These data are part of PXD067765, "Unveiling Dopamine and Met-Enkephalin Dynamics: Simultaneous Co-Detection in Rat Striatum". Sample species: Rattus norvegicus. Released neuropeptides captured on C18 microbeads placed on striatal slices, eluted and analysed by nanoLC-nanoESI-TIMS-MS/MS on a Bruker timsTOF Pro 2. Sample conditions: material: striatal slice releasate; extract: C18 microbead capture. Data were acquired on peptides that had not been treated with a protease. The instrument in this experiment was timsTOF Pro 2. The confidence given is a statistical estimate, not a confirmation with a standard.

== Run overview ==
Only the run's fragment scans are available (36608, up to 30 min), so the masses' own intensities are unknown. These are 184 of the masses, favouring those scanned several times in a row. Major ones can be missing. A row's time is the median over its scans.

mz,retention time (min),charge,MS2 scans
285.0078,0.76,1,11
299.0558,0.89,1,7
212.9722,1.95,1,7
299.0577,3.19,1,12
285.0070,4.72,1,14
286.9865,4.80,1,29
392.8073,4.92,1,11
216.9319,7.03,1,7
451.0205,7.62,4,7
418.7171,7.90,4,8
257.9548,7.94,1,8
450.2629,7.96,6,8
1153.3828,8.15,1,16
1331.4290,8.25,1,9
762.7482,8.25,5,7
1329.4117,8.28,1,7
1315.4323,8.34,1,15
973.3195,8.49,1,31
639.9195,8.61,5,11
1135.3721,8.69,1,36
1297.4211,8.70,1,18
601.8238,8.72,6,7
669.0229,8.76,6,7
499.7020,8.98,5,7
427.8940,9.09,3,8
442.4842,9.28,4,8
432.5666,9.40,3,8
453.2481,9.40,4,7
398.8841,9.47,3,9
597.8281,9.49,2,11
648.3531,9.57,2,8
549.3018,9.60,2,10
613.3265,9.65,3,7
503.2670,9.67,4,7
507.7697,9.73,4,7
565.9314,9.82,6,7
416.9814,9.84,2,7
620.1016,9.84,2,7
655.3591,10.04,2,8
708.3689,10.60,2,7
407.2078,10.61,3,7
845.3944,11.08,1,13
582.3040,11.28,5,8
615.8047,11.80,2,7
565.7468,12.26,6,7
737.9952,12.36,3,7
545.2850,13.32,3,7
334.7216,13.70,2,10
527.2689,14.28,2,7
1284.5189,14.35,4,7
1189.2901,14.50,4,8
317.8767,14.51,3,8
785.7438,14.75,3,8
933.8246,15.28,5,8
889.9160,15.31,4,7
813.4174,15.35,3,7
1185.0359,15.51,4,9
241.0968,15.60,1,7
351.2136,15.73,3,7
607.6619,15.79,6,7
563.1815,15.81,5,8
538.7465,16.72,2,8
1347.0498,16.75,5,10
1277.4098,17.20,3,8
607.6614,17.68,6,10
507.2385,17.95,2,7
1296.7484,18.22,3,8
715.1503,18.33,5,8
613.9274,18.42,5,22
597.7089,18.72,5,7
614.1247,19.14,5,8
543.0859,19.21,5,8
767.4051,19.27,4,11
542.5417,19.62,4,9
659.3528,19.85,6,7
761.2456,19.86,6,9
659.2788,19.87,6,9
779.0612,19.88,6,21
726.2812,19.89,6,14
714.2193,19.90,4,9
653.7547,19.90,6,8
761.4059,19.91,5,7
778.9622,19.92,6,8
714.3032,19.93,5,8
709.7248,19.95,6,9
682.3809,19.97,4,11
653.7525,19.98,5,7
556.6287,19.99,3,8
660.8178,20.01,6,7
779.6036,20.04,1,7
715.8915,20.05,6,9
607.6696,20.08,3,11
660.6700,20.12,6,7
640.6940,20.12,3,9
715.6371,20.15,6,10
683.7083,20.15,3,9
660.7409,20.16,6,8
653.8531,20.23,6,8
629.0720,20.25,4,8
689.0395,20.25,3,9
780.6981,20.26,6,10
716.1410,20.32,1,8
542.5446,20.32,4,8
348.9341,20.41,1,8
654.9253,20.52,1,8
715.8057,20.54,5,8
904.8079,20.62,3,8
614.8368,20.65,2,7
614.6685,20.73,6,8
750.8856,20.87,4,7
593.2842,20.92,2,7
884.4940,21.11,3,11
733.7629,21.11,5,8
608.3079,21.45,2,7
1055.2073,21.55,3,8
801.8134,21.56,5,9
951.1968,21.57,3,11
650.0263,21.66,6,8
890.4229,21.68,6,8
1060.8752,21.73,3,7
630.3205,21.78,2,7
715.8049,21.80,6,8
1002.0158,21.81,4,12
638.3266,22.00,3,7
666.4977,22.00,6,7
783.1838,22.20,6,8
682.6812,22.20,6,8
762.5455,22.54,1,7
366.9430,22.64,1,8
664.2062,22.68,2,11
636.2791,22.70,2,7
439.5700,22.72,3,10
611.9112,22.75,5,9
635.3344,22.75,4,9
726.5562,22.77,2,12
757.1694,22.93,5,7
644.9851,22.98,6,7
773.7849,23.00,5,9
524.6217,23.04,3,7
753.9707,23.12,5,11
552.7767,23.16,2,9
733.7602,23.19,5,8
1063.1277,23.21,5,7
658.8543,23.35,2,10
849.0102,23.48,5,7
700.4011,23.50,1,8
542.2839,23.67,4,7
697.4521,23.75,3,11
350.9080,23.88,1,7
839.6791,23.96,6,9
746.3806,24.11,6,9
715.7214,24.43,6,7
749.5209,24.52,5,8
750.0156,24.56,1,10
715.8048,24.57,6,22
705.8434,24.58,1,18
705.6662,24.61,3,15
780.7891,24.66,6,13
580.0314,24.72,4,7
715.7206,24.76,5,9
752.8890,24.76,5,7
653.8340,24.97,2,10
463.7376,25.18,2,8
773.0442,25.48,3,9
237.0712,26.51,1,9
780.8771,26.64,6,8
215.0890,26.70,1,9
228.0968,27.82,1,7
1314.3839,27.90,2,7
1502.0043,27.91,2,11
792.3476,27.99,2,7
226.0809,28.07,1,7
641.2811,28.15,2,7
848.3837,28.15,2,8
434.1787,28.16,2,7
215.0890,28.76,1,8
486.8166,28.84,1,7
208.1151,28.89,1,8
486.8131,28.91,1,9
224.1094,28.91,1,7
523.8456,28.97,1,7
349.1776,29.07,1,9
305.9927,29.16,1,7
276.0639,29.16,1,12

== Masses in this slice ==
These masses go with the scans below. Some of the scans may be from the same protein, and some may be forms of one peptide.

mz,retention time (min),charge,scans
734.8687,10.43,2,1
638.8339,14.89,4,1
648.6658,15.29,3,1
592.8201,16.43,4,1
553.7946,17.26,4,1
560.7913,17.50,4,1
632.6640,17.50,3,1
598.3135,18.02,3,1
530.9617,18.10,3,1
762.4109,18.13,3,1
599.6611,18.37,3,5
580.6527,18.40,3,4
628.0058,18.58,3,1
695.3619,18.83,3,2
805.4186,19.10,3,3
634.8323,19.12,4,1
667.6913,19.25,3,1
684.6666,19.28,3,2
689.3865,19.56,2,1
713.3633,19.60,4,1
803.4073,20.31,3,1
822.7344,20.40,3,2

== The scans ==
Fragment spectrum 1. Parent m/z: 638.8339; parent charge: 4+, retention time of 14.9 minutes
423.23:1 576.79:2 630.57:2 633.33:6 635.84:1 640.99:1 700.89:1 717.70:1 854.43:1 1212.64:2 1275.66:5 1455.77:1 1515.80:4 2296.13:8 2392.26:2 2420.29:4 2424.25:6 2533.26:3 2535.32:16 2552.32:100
Candidate sequences:
#1 KKFDDFQKDLKANESRLKDIN	fairly high, 90%
Protein: Spectrin alpha chain, non-erythrocytic 1 (Sptan1, P16086)
Fragment annotation: y7 2+ (423.23) | b9 2+ (576.79) | b10 2+ (633.33) | y11-NH3 2+ (635.84) | y12 2+ (700.89) | b14 2+ (854.43) | y20 2+ (1212.64) | y13 (1515.80) | y19 (2296.13) | a20 (2392.26) | b20 (2420.29) | y20 (2424.25) | prec (2552.32)

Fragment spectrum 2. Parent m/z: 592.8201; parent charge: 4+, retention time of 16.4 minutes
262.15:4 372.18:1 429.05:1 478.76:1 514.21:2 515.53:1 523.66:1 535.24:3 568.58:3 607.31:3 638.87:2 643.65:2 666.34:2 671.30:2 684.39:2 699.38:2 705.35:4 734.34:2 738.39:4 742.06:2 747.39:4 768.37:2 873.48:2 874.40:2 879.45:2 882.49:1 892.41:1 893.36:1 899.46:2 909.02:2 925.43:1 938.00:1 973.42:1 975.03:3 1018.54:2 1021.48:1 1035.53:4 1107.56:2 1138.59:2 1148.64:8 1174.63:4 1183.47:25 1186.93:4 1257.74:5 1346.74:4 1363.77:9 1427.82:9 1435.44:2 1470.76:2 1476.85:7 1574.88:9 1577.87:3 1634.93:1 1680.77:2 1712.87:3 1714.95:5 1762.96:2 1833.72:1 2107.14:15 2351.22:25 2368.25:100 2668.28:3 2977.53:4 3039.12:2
Candidate sequences:
#1 KGAYDAQGTLSKIFKLGGRDSR	high, 99%
Protein: Myelin basic protein (Mbp, P02688)
Fragment annotation: y2 (262.15) | y7-NH3 2+ (372.18) | b5 (535.24) | y11 2+ (638.87) | b7 (734.34) | y21 3+ (747.39) | y16-NH3 2+ (873.48) | b9-H2O (874.40) | b9 (892.41) | y17-NH3 2+ (909.02) | y18 2+ (975.03) | y9-NH3 (1018.54) | y9 (1035.53) | y10 (1148.64) | y12-NH3 (1346.74) | y12 (1363.77) | y13 (1476.85) | y14 (1577.87) | y15 (1634.93) | y16 (1762.96) | b20 (2107.14) | prec (2368.25)

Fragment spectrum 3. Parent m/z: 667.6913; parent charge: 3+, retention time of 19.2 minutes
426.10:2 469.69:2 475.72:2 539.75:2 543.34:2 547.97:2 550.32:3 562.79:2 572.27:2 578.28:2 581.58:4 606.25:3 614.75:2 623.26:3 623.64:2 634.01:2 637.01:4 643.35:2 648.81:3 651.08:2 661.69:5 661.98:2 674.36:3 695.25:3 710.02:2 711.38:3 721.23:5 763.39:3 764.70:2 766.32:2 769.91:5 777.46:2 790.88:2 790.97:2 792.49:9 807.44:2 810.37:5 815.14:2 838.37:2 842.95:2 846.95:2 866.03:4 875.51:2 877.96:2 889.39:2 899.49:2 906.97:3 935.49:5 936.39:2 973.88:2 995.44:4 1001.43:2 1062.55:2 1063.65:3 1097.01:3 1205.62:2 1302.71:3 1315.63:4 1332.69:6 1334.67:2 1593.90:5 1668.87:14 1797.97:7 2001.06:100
Candidate sequences:
#1 GFKGAYDAQGTLSKIFKLG	fairly high, 90%
Protein: Myelin basic protein (Mbp, P02688)
Fragment annotation: b11-H2O 2+ (539.75) | b13 2+ (648.81) | prec-H2O 3+ (661.69) | y7 (792.49) | b8 (810.37) | b17 2+ (906.97) | b10 (995.44) | y10 (1063.65) | y16 (1668.87) | prec (2001.06)

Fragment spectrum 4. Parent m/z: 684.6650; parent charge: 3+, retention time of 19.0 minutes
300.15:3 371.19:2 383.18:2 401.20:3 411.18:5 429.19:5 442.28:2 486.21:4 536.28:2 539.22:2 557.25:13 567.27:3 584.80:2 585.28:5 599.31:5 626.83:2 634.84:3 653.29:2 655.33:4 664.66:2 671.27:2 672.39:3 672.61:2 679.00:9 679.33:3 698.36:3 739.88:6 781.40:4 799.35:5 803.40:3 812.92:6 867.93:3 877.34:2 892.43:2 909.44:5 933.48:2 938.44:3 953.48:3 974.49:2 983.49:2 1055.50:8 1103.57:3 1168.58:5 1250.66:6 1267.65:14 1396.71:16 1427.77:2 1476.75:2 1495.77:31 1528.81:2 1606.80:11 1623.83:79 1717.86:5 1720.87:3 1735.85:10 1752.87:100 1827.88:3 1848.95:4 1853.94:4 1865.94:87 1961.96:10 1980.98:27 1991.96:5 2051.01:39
Candidate sequences:
#1 ADLEQVEVLQKKFDDFQ	fairly high, 90%
Protein: Spectrin alpha chain, non-erythrocytic 1 (Sptan1, P16086)
Fragment annotation: b3 (300.15) | internal LEQ (371.19) | a4 (401.20) | b4-H2O (411.18) | b4 (429.19) | internal DLEQ (486.21) | b5 (557.25) | y9 2+ (584.80) | y5 (671.27) | prec-NH3 3+ (679.00) | prec-NH3 3+ isotope (679.33) | y12-NH3 2+ (739.88) | y6 (799.35) | y13-H2O 2+ (803.40) | y14-H2O 2+ (867.93) | y7-H2O (909.44) | y15 2+ (933.48) | b16 2+ (953.48) | y8 (1055.50) | y9 (1168.58) | y10 (1267.65) | y11 (1396.71) | y12 (1495.77) | b13 (1528.81) | y13-NH3 (1606.80) | y13 (1623.83) | y14-NH3 (1735.85) | y14 (1752.87) | y15-NH3 (1848.95) | y15 (1865.94) | y16 (1980.98)

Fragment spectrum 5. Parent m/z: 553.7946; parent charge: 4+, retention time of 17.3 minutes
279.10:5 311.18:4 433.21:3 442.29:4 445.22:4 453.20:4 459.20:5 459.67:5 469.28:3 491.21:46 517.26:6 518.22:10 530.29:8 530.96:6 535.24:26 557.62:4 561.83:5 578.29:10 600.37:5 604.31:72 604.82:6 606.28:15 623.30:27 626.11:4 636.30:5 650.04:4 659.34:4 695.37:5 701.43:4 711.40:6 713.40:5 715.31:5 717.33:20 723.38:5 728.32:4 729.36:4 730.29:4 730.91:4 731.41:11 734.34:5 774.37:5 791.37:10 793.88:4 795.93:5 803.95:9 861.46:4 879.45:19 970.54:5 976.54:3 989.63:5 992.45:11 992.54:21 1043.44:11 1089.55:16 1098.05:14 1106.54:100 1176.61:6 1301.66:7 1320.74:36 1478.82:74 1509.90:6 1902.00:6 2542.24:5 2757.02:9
Relative to scan 2, this peptide measures about 156.10 Da lighter. The peaks in common include that scan's b5 and b7. Moved by the same mass: scan 2's y10 to 992.54 (y9 here), y13 to 1320.74 (y12 here), y15 to 1478.82 (y14 here).
Candidate sequences:
#1 KGAYDAQGTLSKIFKLGGRDS	high, 99%
Protein: Myelin basic protein (Mbp, P02688)
Fragment annotation: internal YD (279.10) | internal LSKI (442.29) | y5 (491.21) | b5-NH3 (518.22) | b5 (535.24) | a6 (578.29) | y6 (604.31) | b6 (606.28) | y20 3+ (695.37) | y13 2+ (711.40) | y14-H2O 2+ (730.91) | y14-NH3 2+ (731.41) | b7 (734.34) | b8 (791.37) | b15-H2O 2+ (795.93) | y15 2+ (803.95) | b16 2+ (861.46) | y8 (879.45) | y9 (992.54) | y12 (1320.74) | y14 (1478.82)

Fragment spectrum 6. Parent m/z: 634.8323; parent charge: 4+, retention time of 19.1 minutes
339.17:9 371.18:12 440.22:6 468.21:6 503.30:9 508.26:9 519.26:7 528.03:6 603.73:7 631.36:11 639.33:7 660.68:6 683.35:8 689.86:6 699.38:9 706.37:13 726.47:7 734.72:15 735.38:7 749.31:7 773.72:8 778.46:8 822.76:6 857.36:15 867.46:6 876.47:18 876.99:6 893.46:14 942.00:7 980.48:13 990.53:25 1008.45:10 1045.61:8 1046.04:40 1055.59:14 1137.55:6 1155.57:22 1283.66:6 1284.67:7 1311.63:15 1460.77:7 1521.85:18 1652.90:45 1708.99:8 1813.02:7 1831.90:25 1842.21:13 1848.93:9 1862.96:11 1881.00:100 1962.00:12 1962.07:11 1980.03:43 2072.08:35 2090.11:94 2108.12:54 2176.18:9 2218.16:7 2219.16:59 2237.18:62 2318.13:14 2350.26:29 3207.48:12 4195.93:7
Against scan 4, the neutral mass is about 484.33 Da heavier. Moved by the same mass: that scan's y5 to 1155.57 (y9 here), y6 to 1283.66 (y10 here), y9 to 1652.90 (y13 here), y11 to 1881.00 (y15 here), y13 to 2108.12 (y17 here).
Candidate sequences:
#1 ADLEQVEVLQKKFDDFQKDLK	high, 99%
Protein: Spectrin alpha chain, non-erythrocytic 1 (Sptan1, P16086)
Fragment annotation: y4 (503.30) | internal DFQK (519.26) | y5 (631.36) | y16 3+ (660.68) | y11 2+ (706.37) | y6 (778.46) | y14-H2O 2+ (867.46) | y14 2+ (876.47) | y14 2+ isotope (876.99) | y7 (893.46) | b9-NH3 (980.48) | y16 2+ (990.53) | y8 (1008.45) | y17-NH3 2+ (1046.04) | y9-H2O (1137.55) | y9 (1155.57) | y10 (1283.66) | y10 isotope (1284.67) | y12-H2O (1521.85) | y13 (1652.90) | y15-H2O (1862.96) | y15 (1881.00) | y16-H2O (1962.07) | y16 (1980.03) | y17-H2O (2090.11) | y17 (2108.12) | y18-H2O (2219.16) | y18 (2237.18) | y19 (2350.26)

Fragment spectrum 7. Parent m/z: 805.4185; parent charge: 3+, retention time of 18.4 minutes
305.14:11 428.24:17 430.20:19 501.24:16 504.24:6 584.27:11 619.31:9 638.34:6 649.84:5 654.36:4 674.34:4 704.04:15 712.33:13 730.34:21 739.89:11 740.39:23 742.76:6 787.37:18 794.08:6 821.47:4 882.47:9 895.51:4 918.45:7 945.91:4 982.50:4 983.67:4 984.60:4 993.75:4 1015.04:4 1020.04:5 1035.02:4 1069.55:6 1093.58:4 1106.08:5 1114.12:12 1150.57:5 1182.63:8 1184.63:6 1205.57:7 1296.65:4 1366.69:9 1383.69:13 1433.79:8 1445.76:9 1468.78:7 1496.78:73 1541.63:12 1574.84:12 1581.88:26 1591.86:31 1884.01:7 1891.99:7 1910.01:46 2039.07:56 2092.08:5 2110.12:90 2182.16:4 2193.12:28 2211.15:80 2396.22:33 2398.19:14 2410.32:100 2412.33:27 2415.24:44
Candidate sequences:
#1 EGKLPEKLGGSAESLIPGFQATQG	fairly high, 90%
Protein: AP2-associated protein kinase 1 (Aak1, P0C1X8)
Fragment annotation: y3 (305.14) | b4 (428.24) | internal PGFQ (430.20) | internal PGFQA (501.24) | y5 (504.24) | b6 (654.36) | b15-H2O 2+ (739.89) | b15-NH3 2+ (740.39) | y8-H2O (787.37) | b18 2+ (882.47) | b8 (895.51) | y9 (918.45) | b20 2+ (1020.04) | b22 2+ (1106.08) | b12-NH3 (1150.57) | b13 (1296.65) | b14-NH3 (1366.69) | b14 (1383.69) | a15 (1468.78) | b15 (1496.78) | b16-H2O (1591.86) | b20 (2039.07) | b21-H2O (2092.08) | b21 (2110.12) | b22-H2O (2193.12) | b22 (2211.15)

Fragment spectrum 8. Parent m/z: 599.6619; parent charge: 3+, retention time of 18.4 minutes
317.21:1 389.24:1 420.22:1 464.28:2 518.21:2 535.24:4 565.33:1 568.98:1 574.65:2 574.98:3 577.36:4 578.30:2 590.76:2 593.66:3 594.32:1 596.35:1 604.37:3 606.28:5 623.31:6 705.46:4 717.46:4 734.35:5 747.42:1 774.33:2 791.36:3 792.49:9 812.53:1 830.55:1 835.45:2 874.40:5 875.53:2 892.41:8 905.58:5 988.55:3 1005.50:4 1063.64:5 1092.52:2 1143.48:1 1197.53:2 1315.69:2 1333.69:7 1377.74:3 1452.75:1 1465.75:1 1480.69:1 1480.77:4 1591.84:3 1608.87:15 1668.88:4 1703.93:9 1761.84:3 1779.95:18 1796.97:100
Compared with scan 3, this peptide measures about 204.09 Da lighter. The peaks in common include that scan's y7, y10 and y16. Moved by the same mass: that scan's b8 to 606.28 (b6 here), b10 to 791.36 (b8 here).
Candidate sequences:
#1 KGAYDAQGTLSKIFKLG	high, 99%
Protein: Myelin basic protein (Mbp, P02688)
Fragment annotation: y3 (317.21) | internal KIF (389.24) | b4 (420.22) | y4 (464.28) | b5 (535.24) | y5 (577.36) | a6 (578.30) | prec-H2O 3+ (593.66) | y11 2+ (596.35) | b6 (606.28) | y6 (705.46) | b7 (734.35) | b8-NH3 (774.33) | b8 (791.36) | y7 (792.49) | b9-H2O (874.40) | b9 (892.41) | y8 (905.58) | b10 (1005.50) | y10 (1063.64) | b11 (1092.52) | b13-H2O (1315.69) | b13 (1333.69) | y13 (1377.74) | a14 (1452.75) | b14 (1480.77) | b15-NH3 (1591.84) | b15 (1608.87) | y16 (1668.88) | b16-H2O (1703.93) | prec (1796.97)

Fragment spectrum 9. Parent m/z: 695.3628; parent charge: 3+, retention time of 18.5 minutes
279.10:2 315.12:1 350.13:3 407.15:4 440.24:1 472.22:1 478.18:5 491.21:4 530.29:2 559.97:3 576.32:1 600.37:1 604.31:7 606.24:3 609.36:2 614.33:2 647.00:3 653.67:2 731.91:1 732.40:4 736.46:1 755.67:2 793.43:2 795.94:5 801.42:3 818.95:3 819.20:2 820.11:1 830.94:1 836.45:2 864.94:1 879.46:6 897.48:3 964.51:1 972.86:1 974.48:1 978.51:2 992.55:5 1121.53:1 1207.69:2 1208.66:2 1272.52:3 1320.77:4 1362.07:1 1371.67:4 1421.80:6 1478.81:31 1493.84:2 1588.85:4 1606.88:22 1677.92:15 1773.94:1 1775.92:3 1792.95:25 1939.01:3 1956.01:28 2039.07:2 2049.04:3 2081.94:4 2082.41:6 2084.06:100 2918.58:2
Compared with scan 5, this peptide measures about 128.08 Da lighter. The peaks in common include scan 5's y6, y8, y9, y12 and y14. Moved by the same mass: scan 5's b5 to 407.15 (b4 here), b6 to 478.18 (b5 here), b7 to 606.24 (b6 here).
Candidate sequences:
#1 GAYDAQGTLSKIFKLGGRDS	high, 99%
Protein: Myelin basic protein (Mbp, P02688)
Fragment annotation: internal YD (279.10) | internal DAQ (315.12) | b4 (407.15) | y8 2+ (440.24) | b5 (478.18) | y6 (604.31) | b6 (606.24) | y7 (732.40) | y16-NH3 2+ (830.94) | y8 (879.46) | y18 2+ (978.51) | y9 (992.55) | y11 (1207.69) | y12 (1320.77) | y13 (1421.80) | y14 (1478.81) | y15-H2O (1588.85) | y15 (1606.88) | y16 (1677.92) | y17-NH3 (1775.92) | y17 (1792.95) | y18-NH3 (1939.01) | y18 (1956.01) | prec (2084.06)

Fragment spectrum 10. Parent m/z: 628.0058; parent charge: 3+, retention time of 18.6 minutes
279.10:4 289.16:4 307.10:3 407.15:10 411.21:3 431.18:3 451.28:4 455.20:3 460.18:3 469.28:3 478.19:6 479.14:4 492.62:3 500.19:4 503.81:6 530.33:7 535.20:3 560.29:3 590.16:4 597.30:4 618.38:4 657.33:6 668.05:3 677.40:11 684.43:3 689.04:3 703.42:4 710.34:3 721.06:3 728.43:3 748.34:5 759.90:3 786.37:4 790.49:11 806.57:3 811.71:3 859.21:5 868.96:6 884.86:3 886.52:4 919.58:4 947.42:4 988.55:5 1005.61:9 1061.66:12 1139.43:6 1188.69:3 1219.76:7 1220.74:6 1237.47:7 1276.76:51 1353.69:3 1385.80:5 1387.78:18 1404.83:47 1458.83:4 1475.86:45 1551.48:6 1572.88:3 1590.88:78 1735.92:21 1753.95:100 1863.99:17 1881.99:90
Against scan 9, this peptide measures about 202.07 Da lighter. The peaks in common include that scan's b5. Moved by the same mass: scan 9's y7 to 530.33 (y5 here), y8 to 677.40 (y6 here), y9 to 790.49 (y7 here), y11 to 1005.61 (y9 here), y14 to 1276.76 (y12 here).
Candidate sequences:
#1 GAYDAQGTLSKIFKLGGR	high, 99%
Protein: Myelin basic protein (Mbp, P02688)
Fragment annotation: internal YD (279.10) | y3 (289.16) | y8-NH3 2+ (451.28) | b5 (478.19) | y5 (530.33) | y6 (677.40) | y7 (790.49) | y16-NH3 2+ (868.96) | y9 (1005.61) | y12 (1276.76) | y13-NH3 (1387.78) | y13 (1404.83) | y14-NH3 (1458.83) | y14 (1475.86) | y15-H2O (1572.88) | y15 (1590.88) | y16-H2O (1735.92) | y16 (1753.95) | prec (1881.99)

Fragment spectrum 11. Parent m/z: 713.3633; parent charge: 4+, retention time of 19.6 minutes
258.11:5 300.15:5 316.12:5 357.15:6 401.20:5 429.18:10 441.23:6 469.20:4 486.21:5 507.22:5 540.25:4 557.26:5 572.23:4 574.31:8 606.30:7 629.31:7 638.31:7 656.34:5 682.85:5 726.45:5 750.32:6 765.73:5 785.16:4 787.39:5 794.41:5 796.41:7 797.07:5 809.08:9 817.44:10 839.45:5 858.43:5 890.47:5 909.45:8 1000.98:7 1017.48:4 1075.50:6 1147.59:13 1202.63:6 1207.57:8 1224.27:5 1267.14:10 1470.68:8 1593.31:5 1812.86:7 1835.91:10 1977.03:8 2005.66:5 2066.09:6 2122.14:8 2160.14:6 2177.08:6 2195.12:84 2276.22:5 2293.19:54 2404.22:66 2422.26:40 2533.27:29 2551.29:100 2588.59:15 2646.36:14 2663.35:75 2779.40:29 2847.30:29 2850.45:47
Compared with scan 6, the neutral mass is about 314.12 Da heavier. Moved by the same mass, divided by the ion's charge: scan 6's y4 to 817.44 (y7 here), y7 to 1207.57 (y10 here), y15 to 2195.12 (y18 here), y16 2+ to 1147.59 (y19 2+ here), y17 to 2422.26 (y20 here).
Candidate sequences:
#1 ADLEQVEVLQKKFDDFQKDLKANE	fairly high, 90%
Protein: Spectrin alpha chain, non-erythrocytic 1 (Sptan1, P16086)
Fragment annotation: internal EQ (258.11) | b3 (300.15) | y3-NH3 (316.12) | a4 (401.20) | b4 (429.18) | internal DLEQ (486.21) | b5 (557.26) | y5 (574.31) | b6-H2O (638.31) | b6 (656.34) | y7 (817.44) | b17 2+ (1017.48) | y19 2+ (1147.59) | y20-H2O 2+ (1202.63) | y10 (1207.57) | y21-H2O 2+ (1267.14) | y15-H2O (1835.91) | y17 (2066.09) | y18-H2O (2177.08) | y18 (2195.12) | y19-H2O (2276.22) | y20-H2O (2404.22) | y20 (2422.26) | y21-H2O (2533.27) | y21 (2551.29) | y22-H2O (2646.36) | y23 (2779.40) | prec (2850.45)

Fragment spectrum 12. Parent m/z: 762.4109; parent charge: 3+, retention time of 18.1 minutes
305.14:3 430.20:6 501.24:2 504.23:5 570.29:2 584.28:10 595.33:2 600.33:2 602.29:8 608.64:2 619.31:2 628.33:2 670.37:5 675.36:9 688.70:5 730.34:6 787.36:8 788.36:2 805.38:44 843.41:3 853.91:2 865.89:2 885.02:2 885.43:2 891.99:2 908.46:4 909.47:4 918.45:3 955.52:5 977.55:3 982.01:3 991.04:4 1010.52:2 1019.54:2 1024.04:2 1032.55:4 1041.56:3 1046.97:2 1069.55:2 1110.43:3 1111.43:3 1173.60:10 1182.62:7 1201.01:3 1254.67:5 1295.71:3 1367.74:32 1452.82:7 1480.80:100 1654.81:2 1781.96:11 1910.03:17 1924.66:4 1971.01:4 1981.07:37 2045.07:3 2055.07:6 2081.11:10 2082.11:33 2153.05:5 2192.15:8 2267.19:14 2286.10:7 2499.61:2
Compared with scan 7, the neutral mass is about 129.02 Da lighter. Shared peaks include that scan's y3, y5 and y9. Shifted by that mass, divided by the ion's charge: scan 7's b14 to 1254.67 (b13 here), b15 to 1367.74 (b14 here), b20 to 1910.03 (b19 here), b20 2+ to 955.52 (b19 2+ here), b21 to 1981.07 (b20 here).
Candidate sequences:
#1 GKLPEKLGGSAESLIPGFQATQG	fairly high, 90%
Protein: AP2-associated protein kinase 1 (Aak1, P0C1X8)
Fragment annotation: y3 (305.14) | internal PGFQ (430.20) | internal PGFQA (501.24) | y5 (504.23) | internal PGFQAT (602.29) | b13-NH3 2+ (619.31) | b14-H2O 2+ (675.36) | y8-H2O (787.36) | y8-NH3 (788.36) | y8 (805.38) | y9 (918.45) | b19 2+ (955.52) | b20-H2O 2+ (982.01) | b20 2+ (991.04) | b21-H2O 2+ (1032.55) | b21 2+ (1041.56) | b13 (1254.67) | b14 (1367.74) | a15 (1452.82) | b15 (1480.80) | b18 (1781.96) | b19 (1910.03) | b20 (1981.07) | b21 (2082.11) | b22-H2O (2192.15)

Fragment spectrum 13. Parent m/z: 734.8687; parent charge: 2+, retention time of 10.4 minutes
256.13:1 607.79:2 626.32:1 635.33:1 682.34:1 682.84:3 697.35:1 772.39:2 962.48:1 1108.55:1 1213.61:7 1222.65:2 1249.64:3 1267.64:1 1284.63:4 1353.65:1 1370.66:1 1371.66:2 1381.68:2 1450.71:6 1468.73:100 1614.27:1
Candidate sequences:
#1 PSAPESKHKSSLNS	high, 99%
Protein: dolichyl-diphosphooligosaccharide--protein glycotransferase (Stt3b, A0ABK0L9F4)
Fragment annotation: b3 (256.13) | y6 (635.33) | b13 2+ (682.34) | b7 (697.35) | y7 (772.39) | b9 (962.48) | y11 (1213.61) | b12 (1249.64) | y12-NH3 (1267.64) | y12 (1284.63) | y13-H2O (1353.65) | y13 (1371.66) | prec (1468.73)

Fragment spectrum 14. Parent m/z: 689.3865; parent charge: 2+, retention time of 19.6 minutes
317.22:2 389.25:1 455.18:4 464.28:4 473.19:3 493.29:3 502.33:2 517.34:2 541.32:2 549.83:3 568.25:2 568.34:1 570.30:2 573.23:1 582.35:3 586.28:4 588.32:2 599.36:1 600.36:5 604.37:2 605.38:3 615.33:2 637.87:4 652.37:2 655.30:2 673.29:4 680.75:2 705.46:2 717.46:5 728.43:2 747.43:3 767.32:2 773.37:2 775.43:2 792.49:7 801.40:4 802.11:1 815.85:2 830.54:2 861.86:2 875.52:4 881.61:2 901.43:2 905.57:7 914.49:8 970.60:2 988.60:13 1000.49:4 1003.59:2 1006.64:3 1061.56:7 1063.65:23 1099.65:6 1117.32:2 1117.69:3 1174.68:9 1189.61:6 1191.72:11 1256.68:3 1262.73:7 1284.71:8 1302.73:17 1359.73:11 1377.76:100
Against scan 8, the neutral mass is about 419.21 Da lighter. The peaks in common include that scan's y3, y4, y6, y7, y8 and y10. Shifted by that mass: scan 8's b10 to 586.28 (b6 here), b13 to 914.49 (b9 here), b14 to 1061.56 (b10 here).
Candidate sequences:
#1 DAQGTLSKIFKLG	high, 99%
Protein: Myelin basic protein (Mbp, P02688)
Fragment annotation: y3 (317.22) | internal KIF (389.25) | b5-H2O (455.18) | y4 (464.28) | b5 (473.19) | internal IFKL (502.33) | internal KIFK (517.34) | b6 (586.28) | b7-H2O (655.30) | y6 (705.46) | y7 (792.49) | b8 (801.40) | y8 (905.57) | b9 (914.49) | y9-H2O (988.60) | y9 (1006.64) | b10 (1061.56) | y10 (1063.65) | y11-NH3 (1174.68) | y11 (1191.72) | y12 (1262.73) | b12-H2O (1284.71) | b12 (1302.73) | prec (1377.76)

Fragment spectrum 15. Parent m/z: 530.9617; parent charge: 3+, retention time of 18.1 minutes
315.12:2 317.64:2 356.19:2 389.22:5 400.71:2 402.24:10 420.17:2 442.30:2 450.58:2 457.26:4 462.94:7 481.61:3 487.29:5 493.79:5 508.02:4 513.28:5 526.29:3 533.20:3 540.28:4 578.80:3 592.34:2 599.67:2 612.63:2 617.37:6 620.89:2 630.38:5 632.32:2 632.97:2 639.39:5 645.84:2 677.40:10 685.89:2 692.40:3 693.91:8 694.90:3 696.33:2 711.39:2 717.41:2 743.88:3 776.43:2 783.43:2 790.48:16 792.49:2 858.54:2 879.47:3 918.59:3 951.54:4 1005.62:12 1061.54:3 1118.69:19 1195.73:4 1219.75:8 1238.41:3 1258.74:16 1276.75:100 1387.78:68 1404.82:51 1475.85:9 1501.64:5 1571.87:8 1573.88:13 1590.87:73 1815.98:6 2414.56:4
Against scan 14, the neutral mass is about 213.10 Da heavier. Shared peaks include scan 14's b10. Shifted by that mass: that scan's y4 to 677.40 (y6 here), y8 to 1118.69 (y10 here), y9 to 1219.75 (y11 here), y10 to 1276.75 (y12 here), y11 to 1404.82 (y13 here).
Candidate sequences:
#1 DAQGTLSKIFKLGGR	high, 99%
Protein: Myelin basic protein (Mbp, P02688)
Fragment annotation: b3 (315.12) | y4 (402.24) | internal LSKI (442.30) | y12-NH3 2+ (630.38) | y6 (677.40) | y13-H2O 2+ (693.91) | y7 (790.48) | y8 (918.59) | y9 (1005.62) | b10 (1061.54) | y10 (1118.69) | y11 (1219.75) | y12-H2O (1258.74) | y12 (1276.75) | y13-NH3 (1387.78) | y13 (1404.82) | y14 (1475.85) | prec (1590.87)

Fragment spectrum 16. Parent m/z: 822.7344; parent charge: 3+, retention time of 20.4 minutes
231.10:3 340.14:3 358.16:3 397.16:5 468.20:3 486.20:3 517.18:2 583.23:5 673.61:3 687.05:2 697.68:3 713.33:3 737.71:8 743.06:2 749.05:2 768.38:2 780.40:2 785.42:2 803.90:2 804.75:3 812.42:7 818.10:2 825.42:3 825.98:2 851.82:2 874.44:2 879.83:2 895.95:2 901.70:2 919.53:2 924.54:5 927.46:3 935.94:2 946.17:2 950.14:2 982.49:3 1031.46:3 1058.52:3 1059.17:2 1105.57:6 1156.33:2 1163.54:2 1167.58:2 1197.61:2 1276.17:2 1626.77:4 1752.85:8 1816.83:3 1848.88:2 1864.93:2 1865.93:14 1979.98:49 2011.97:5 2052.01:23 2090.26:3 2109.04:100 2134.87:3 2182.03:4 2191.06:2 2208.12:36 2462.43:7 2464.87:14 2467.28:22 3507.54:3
Candidate sequences:
#1 EEVGADLEQVEVLQKKFDDFQ	fairly high, 90%
Protein: Spectrin alpha chain, non-erythrocytic 1 (Sptan1, P16086)
Fragment annotation: a2 (231.10) | b3-H2O (340.14) | b3 (358.16) | b4-H2O (397.16) | b5-H2O (468.20) | b5 (486.20) | b6-H2O (583.23) | y13-NH3 2+ (803.90) | y13 2+ (812.42) | b15-H2O 2+ (825.42) | y7 (927.46) | y16-NH3 2+ (982.49) | y14 (1752.85) | y15-NH3 (1848.88) | y15 (1865.93) | y17 (2052.01) | y18 (2109.04) | y19-NH3 (2191.06) | y19 (2208.12)

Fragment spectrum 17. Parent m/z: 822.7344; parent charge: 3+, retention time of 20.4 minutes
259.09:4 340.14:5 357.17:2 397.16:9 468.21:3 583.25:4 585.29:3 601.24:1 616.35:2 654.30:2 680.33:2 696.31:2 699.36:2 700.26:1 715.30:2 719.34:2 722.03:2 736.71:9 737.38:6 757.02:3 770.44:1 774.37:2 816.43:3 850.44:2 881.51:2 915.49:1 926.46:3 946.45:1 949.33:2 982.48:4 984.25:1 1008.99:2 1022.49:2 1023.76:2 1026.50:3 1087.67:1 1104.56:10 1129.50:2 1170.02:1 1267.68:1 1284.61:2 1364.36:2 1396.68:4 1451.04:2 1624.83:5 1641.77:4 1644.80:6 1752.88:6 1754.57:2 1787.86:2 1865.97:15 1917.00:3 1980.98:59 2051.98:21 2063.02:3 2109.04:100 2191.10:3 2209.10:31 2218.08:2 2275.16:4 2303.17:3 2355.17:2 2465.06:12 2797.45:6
Same precursor as scan 16 and at about the same time. Recurring here: scan 16's y14, y15, y17 and y18.
Candidate sequences:
#1 EEVGADLEQVEVLQKKFDDFQ	fairly high, 90%
Protein: Spectrin alpha chain, non-erythrocytic 1 (Sptan1, P16086)
Fragment annotation: b2 (259.09) | b3-H2O (340.14) | internal EQV (357.17) | b4-H2O (397.16) | b5-H2O (468.21) | b6-H2O (583.25) | b6 (601.24) | b7-H2O (696.31) | y19 3+ (736.71) | y16-NH3 2+ (982.48) | y17 2+ (1026.50) | y19 2+ (1104.56) | y10 (1267.68) | y11 (1396.68) | y14 (1752.88) | y15 (1865.97) | y16 (1980.98) | y17 (2051.98) | y18 (2109.04) | y19-NH3 (2191.10) | b20-NH3 (2303.17)

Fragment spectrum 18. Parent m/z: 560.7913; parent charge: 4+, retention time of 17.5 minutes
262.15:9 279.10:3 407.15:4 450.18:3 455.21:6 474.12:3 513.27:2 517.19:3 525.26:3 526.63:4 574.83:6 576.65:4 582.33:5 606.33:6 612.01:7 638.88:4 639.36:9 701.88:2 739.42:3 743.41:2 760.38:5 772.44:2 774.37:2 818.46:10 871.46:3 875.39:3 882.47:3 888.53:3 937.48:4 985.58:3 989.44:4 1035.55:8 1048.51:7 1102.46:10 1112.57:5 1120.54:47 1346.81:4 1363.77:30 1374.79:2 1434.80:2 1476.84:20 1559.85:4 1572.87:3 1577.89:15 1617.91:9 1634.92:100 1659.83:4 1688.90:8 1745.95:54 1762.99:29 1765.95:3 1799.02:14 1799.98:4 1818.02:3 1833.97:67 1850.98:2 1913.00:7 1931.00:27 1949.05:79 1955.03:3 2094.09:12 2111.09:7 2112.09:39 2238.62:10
Against scan 2, this peptide measures about 128.12 Da lighter. The peaks in common include scan 2's y2, y9, y11 2+, y12, y13, y14, y15 and y16.
Candidate sequences:
#1 GAYDAQGTLSKIFKLGGRDSR	high, 99%
Protein: Myelin basic protein (Mbp, P02688)
Fragment annotation: y2 (262.15) | internal YD (279.10) | b4 (407.15) | y14 3+ (526.63) | y10 2+ (574.83) | y17 3+ (612.01) | y11 2+ (638.88) | y7 (760.38) | y8-NH3 (871.46) | y9 (1035.55) | y12 (1363.77) | y13 (1476.84) | y14-H2O (1559.85) | y14 (1577.89) | y15-NH3 (1617.91) | y15 (1634.92) | y16-NH3 (1745.95) | y16 (1762.99) | y17 (1833.97) | y18-H2O (1931.00) | y18 (1949.05) | y19-H2O (2094.09) | y19 (2112.09)

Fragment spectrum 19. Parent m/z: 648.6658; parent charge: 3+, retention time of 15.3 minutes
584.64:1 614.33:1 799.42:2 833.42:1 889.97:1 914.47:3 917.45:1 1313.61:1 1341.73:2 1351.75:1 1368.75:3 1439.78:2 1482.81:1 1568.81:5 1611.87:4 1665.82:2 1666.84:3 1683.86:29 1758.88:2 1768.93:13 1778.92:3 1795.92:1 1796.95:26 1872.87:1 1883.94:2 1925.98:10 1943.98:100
Candidate sequences:
#1 ANESRLKDINKVAEDLE	high, 99%
Protein: Spectrin alpha chain, non-erythrocytic 1 (Sptan1, P16086)
Fragment annotation: b7 (799.42) | b15-H2O 2+ (833.42) | b16-H2O 2+ (889.97) | b8 (914.47) | y8 (917.45) | b12-NH3 (1351.75) | b12 (1368.75) | b13 (1439.78) | b14 (1568.81) | y14-H2O (1611.87) | b15-H2O (1665.82) | b15-NH3 (1666.84) | b15 (1683.86) | y15 (1758.88) | a16 (1768.93) | b16-H2O (1778.92) | b16 (1796.95) | prec (1943.98)

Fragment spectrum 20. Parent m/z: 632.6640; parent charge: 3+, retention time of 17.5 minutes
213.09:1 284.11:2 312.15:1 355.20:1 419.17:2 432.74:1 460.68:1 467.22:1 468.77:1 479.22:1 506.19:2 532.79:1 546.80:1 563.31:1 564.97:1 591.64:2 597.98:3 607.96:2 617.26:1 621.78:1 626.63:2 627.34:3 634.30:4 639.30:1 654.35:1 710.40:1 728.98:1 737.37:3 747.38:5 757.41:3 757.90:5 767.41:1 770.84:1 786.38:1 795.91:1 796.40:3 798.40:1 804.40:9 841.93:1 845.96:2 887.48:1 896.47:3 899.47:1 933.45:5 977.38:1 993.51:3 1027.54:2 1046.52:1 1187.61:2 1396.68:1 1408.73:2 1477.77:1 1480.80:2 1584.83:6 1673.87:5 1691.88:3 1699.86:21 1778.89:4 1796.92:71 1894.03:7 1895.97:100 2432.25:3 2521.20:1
Candidate sequences:
#1 VPDAPEKLIEGLKSPDTS	high, 99%
Protein: AP2-associated protein kinase 1 (Aak1, P0C1X8)
Fragment annotation: b3 (312.15) | internal PEK (355.20) | y4 (419.17) | y9 2+ (467.22) | y5 (506.19) | b10 2+ (546.80) | y6-NH3 (617.26) | y6 (634.30) | internal PEKLIE (710.40) | b7 (737.37) | y7 (747.38) | y14 2+ (757.41) | y8-H2O (786.38) | y8 (804.40) | y16-NH3 2+ (841.93) | b17-NH3 2+ (887.48) | y9 (933.45) | y10 (1046.52) | b14 (1477.77) | y15 (1584.83) | y16 (1699.86) | y17-H2O (1778.89) | y17 (1796.92) | prec (1895.97)

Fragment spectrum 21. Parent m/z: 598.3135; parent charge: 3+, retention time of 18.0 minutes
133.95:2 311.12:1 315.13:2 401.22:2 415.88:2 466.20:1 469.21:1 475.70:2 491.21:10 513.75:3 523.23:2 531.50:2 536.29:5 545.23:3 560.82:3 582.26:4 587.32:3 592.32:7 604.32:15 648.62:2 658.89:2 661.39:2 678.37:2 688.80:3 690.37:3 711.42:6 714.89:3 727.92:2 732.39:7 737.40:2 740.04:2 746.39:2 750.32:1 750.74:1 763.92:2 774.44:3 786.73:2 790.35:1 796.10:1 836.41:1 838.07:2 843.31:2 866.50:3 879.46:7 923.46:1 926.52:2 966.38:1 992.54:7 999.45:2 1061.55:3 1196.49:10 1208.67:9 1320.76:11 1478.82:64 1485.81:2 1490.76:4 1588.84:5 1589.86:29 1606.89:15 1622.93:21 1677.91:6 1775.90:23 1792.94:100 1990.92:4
Against scan 15, this peptide measures about 202.06 Da heavier. Recurring here: that scan's b3 and b10. Moved by the same mass: scan 15's y6 to 879.46 (y8 here), y7 to 992.54 (y9 here), y10 to 1320.76 (y12 here), y12 to 1478.82 (y14 here), y13 to 1606.89 (y15 here).
Candidate sequences:
#1 DAQGTLSKIFKLGGRDS	high, 99%
Protein: Myelin basic protein (Mbp, P02688)
Fragment annotation: b3 (315.13) | y5 (491.21) | y15 3+ (536.29) | y10 2+ (560.82) | prec-H2O 3+ (592.32) | y6 (604.32) | y13 2+ (711.42) | y7 (732.39) | y8 (879.46) | y9 (992.54) | b10 (1061.55) | y12 (1320.76) | y14 (1478.82) | y15-H2O (1588.84) | y15-NH3 (1589.86) | y15 (1606.89) | y16 (1677.91) | prec (1792.94)

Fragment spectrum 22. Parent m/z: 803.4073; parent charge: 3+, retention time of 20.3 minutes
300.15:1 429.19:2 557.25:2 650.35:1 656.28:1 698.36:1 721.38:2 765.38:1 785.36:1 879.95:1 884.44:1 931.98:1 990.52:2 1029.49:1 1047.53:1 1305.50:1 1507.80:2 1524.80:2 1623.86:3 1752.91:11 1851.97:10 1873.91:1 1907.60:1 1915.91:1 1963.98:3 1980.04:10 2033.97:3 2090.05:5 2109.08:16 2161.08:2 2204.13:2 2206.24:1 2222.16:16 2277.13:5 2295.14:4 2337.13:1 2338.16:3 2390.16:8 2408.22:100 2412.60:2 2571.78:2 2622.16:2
Against scan 6, the neutral mass is about 128.10 Da lighter. Moved by the same mass: that scan's y6 to 650.35 (y5 here), y7 to 765.38 (y6 here), y13 to 1524.80 (y12 here), y15 to 1752.91 (y14 here), y17 to 1980.04 (y16 here).
Candidate sequences:
#1 ADLEQVEVLQKKFDDFQKDL	high, 99%
Protein: Spectrin alpha chain, non-erythrocytic 1 (Sptan1, P16086)
Fragment annotation: b3 (300.15) | b4 (429.19) | b5 (557.25) | y5 (650.35) | y6 (765.38) | b7 (785.36) | b15 2+ (879.95) | b8 (884.44) | y16 2+ (990.52) | y12-NH3 (1507.80) | y12 (1524.80) | y13 (1623.86) | y14 (1752.91) | y15 (1851.97) | y16 (1980.04) | b17 (2033.97) | y17 (2109.08) | y18-H2O (2204.13) | y18 (2222.16) | b19 (2277.13) | prec (2408.22)

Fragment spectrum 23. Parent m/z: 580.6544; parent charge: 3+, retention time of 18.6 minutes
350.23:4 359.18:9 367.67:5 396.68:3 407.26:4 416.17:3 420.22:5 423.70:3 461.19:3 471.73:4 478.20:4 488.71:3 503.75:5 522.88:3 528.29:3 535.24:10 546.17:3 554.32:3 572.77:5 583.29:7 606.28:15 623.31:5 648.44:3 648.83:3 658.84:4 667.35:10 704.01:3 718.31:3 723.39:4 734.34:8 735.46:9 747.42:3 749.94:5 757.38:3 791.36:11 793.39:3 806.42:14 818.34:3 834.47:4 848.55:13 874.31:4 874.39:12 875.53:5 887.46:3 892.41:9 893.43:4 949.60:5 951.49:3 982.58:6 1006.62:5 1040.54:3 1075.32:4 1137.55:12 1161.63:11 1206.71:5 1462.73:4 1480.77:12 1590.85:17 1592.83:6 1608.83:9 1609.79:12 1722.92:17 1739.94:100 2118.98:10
Compared with scan 8, this peptide measures about 57.02 Da lighter. The peaks in common include that scan's b4, b5, b6, b7, b8, b9 and b14. Moved by the same mass: scan 8's y4 to 407.26 (y3 here), y6 to 648.44 (y5 here), y7 to 735.46 (y6 here), y8 to 848.55 (y7 here), y10 to 1006.62 (y9 here).
Candidate sequences:
#1 KGAYDAQGTLSKIFKL	high, 99%
Protein: Myelin basic protein (Mbp, P02688)
Fragment annotation: b7 2+ (367.67) | y3 (407.26) | b4 (420.22) | b5 (535.24) | b6 (606.28) | y5 (648.44) | b13-NH3 2+ (658.84) | b13 2+ (667.35) | b7 (734.34) | y6 (735.46) | b8 (791.36) | y15 2+ (806.42) | y7 (848.55) | b9-H2O (874.39) | b9 (892.41) | y8 (949.60) | y9 (1006.62) | b14-H2O (1462.73) | b14 (1480.77) | b15-H2O (1590.85) | b15 (1608.83) | prec (1739.94)

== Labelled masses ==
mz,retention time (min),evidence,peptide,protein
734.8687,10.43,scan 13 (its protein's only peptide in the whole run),PSAPESKHKSSLNS,Stt3b (rests on one peptide)
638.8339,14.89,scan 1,KKFDDFQKDLKANESRLKDIN,Sptan1
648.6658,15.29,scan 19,ANESRLKDINKVAEDLE,Sptan1
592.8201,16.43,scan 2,KGAYDAQGTLSKIFKLGGRDSR,Mbp
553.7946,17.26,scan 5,KGAYDAQGTLSKIFKLGGRDS,Mbp
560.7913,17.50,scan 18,GAYDAQGTLSKIFKLGGRDSR,Mbp
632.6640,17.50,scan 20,VPDAPEKLIEGLKSPDTS,Aak1
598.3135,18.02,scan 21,DAQGTLSKIFKLGGRDS,Mbp
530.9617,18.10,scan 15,DAQGTLSKIFKLGGR,Mbp
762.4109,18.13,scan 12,GKLPEKLGGSAESLIPGFQATQG,Aak1
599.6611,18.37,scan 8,KGAYDAQGTLSKIFKLG,Mbp
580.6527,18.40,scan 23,KGAYDAQGTLSKIFKL,Mbp
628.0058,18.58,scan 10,GAYDAQGTLSKIFKLGGR,Mbp
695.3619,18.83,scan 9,GAYDAQGTLSKIFKLGGRDS,Mbp
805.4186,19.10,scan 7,EGKLPEKLGGSAESLIPGFQATQG,Aak1
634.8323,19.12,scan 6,ADLEQVEVLQKKFDDFQKDLK,Sptan1
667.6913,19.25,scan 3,GFKGAYDAQGTLSKIFKLG,Mbp
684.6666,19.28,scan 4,ADLEQVEVLQKKFDDFQ,Sptan1
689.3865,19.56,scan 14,DAQGTLSKIFKLG,Mbp
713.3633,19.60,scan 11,ADLEQVEVLQKKFDDFQKDLKANE,Sptan1
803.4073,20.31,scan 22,ADLEQVEVLQKKFDDFQKDL,Sptan1
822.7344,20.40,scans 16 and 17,EEVGADLEQVEVLQKKFDDFQ,Sptan1

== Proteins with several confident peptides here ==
- Scans 1, 4, 6, 11, 16, 17, 19 and 22: 7 peptides of Spectrin alpha chain, non-erythrocytic 1 (Sptan1, P16086). These scans cover residues 1117-1158 of its 2472 residues.
- Scans 2, 3, 5, 8, 9, 10, 14, 15, 18, 21 and 23: 11 peptides of Myelin basic protein (Mbp, P02688). These scans cover residues 164-187 of its 195 residues.
- Scans 7, 12 and 20: 3 peptides of AP2-associated protein kinase 1 (Aak1, P0C1X8). These scans cover residues 722-745 and 785-802 of its 962 residues.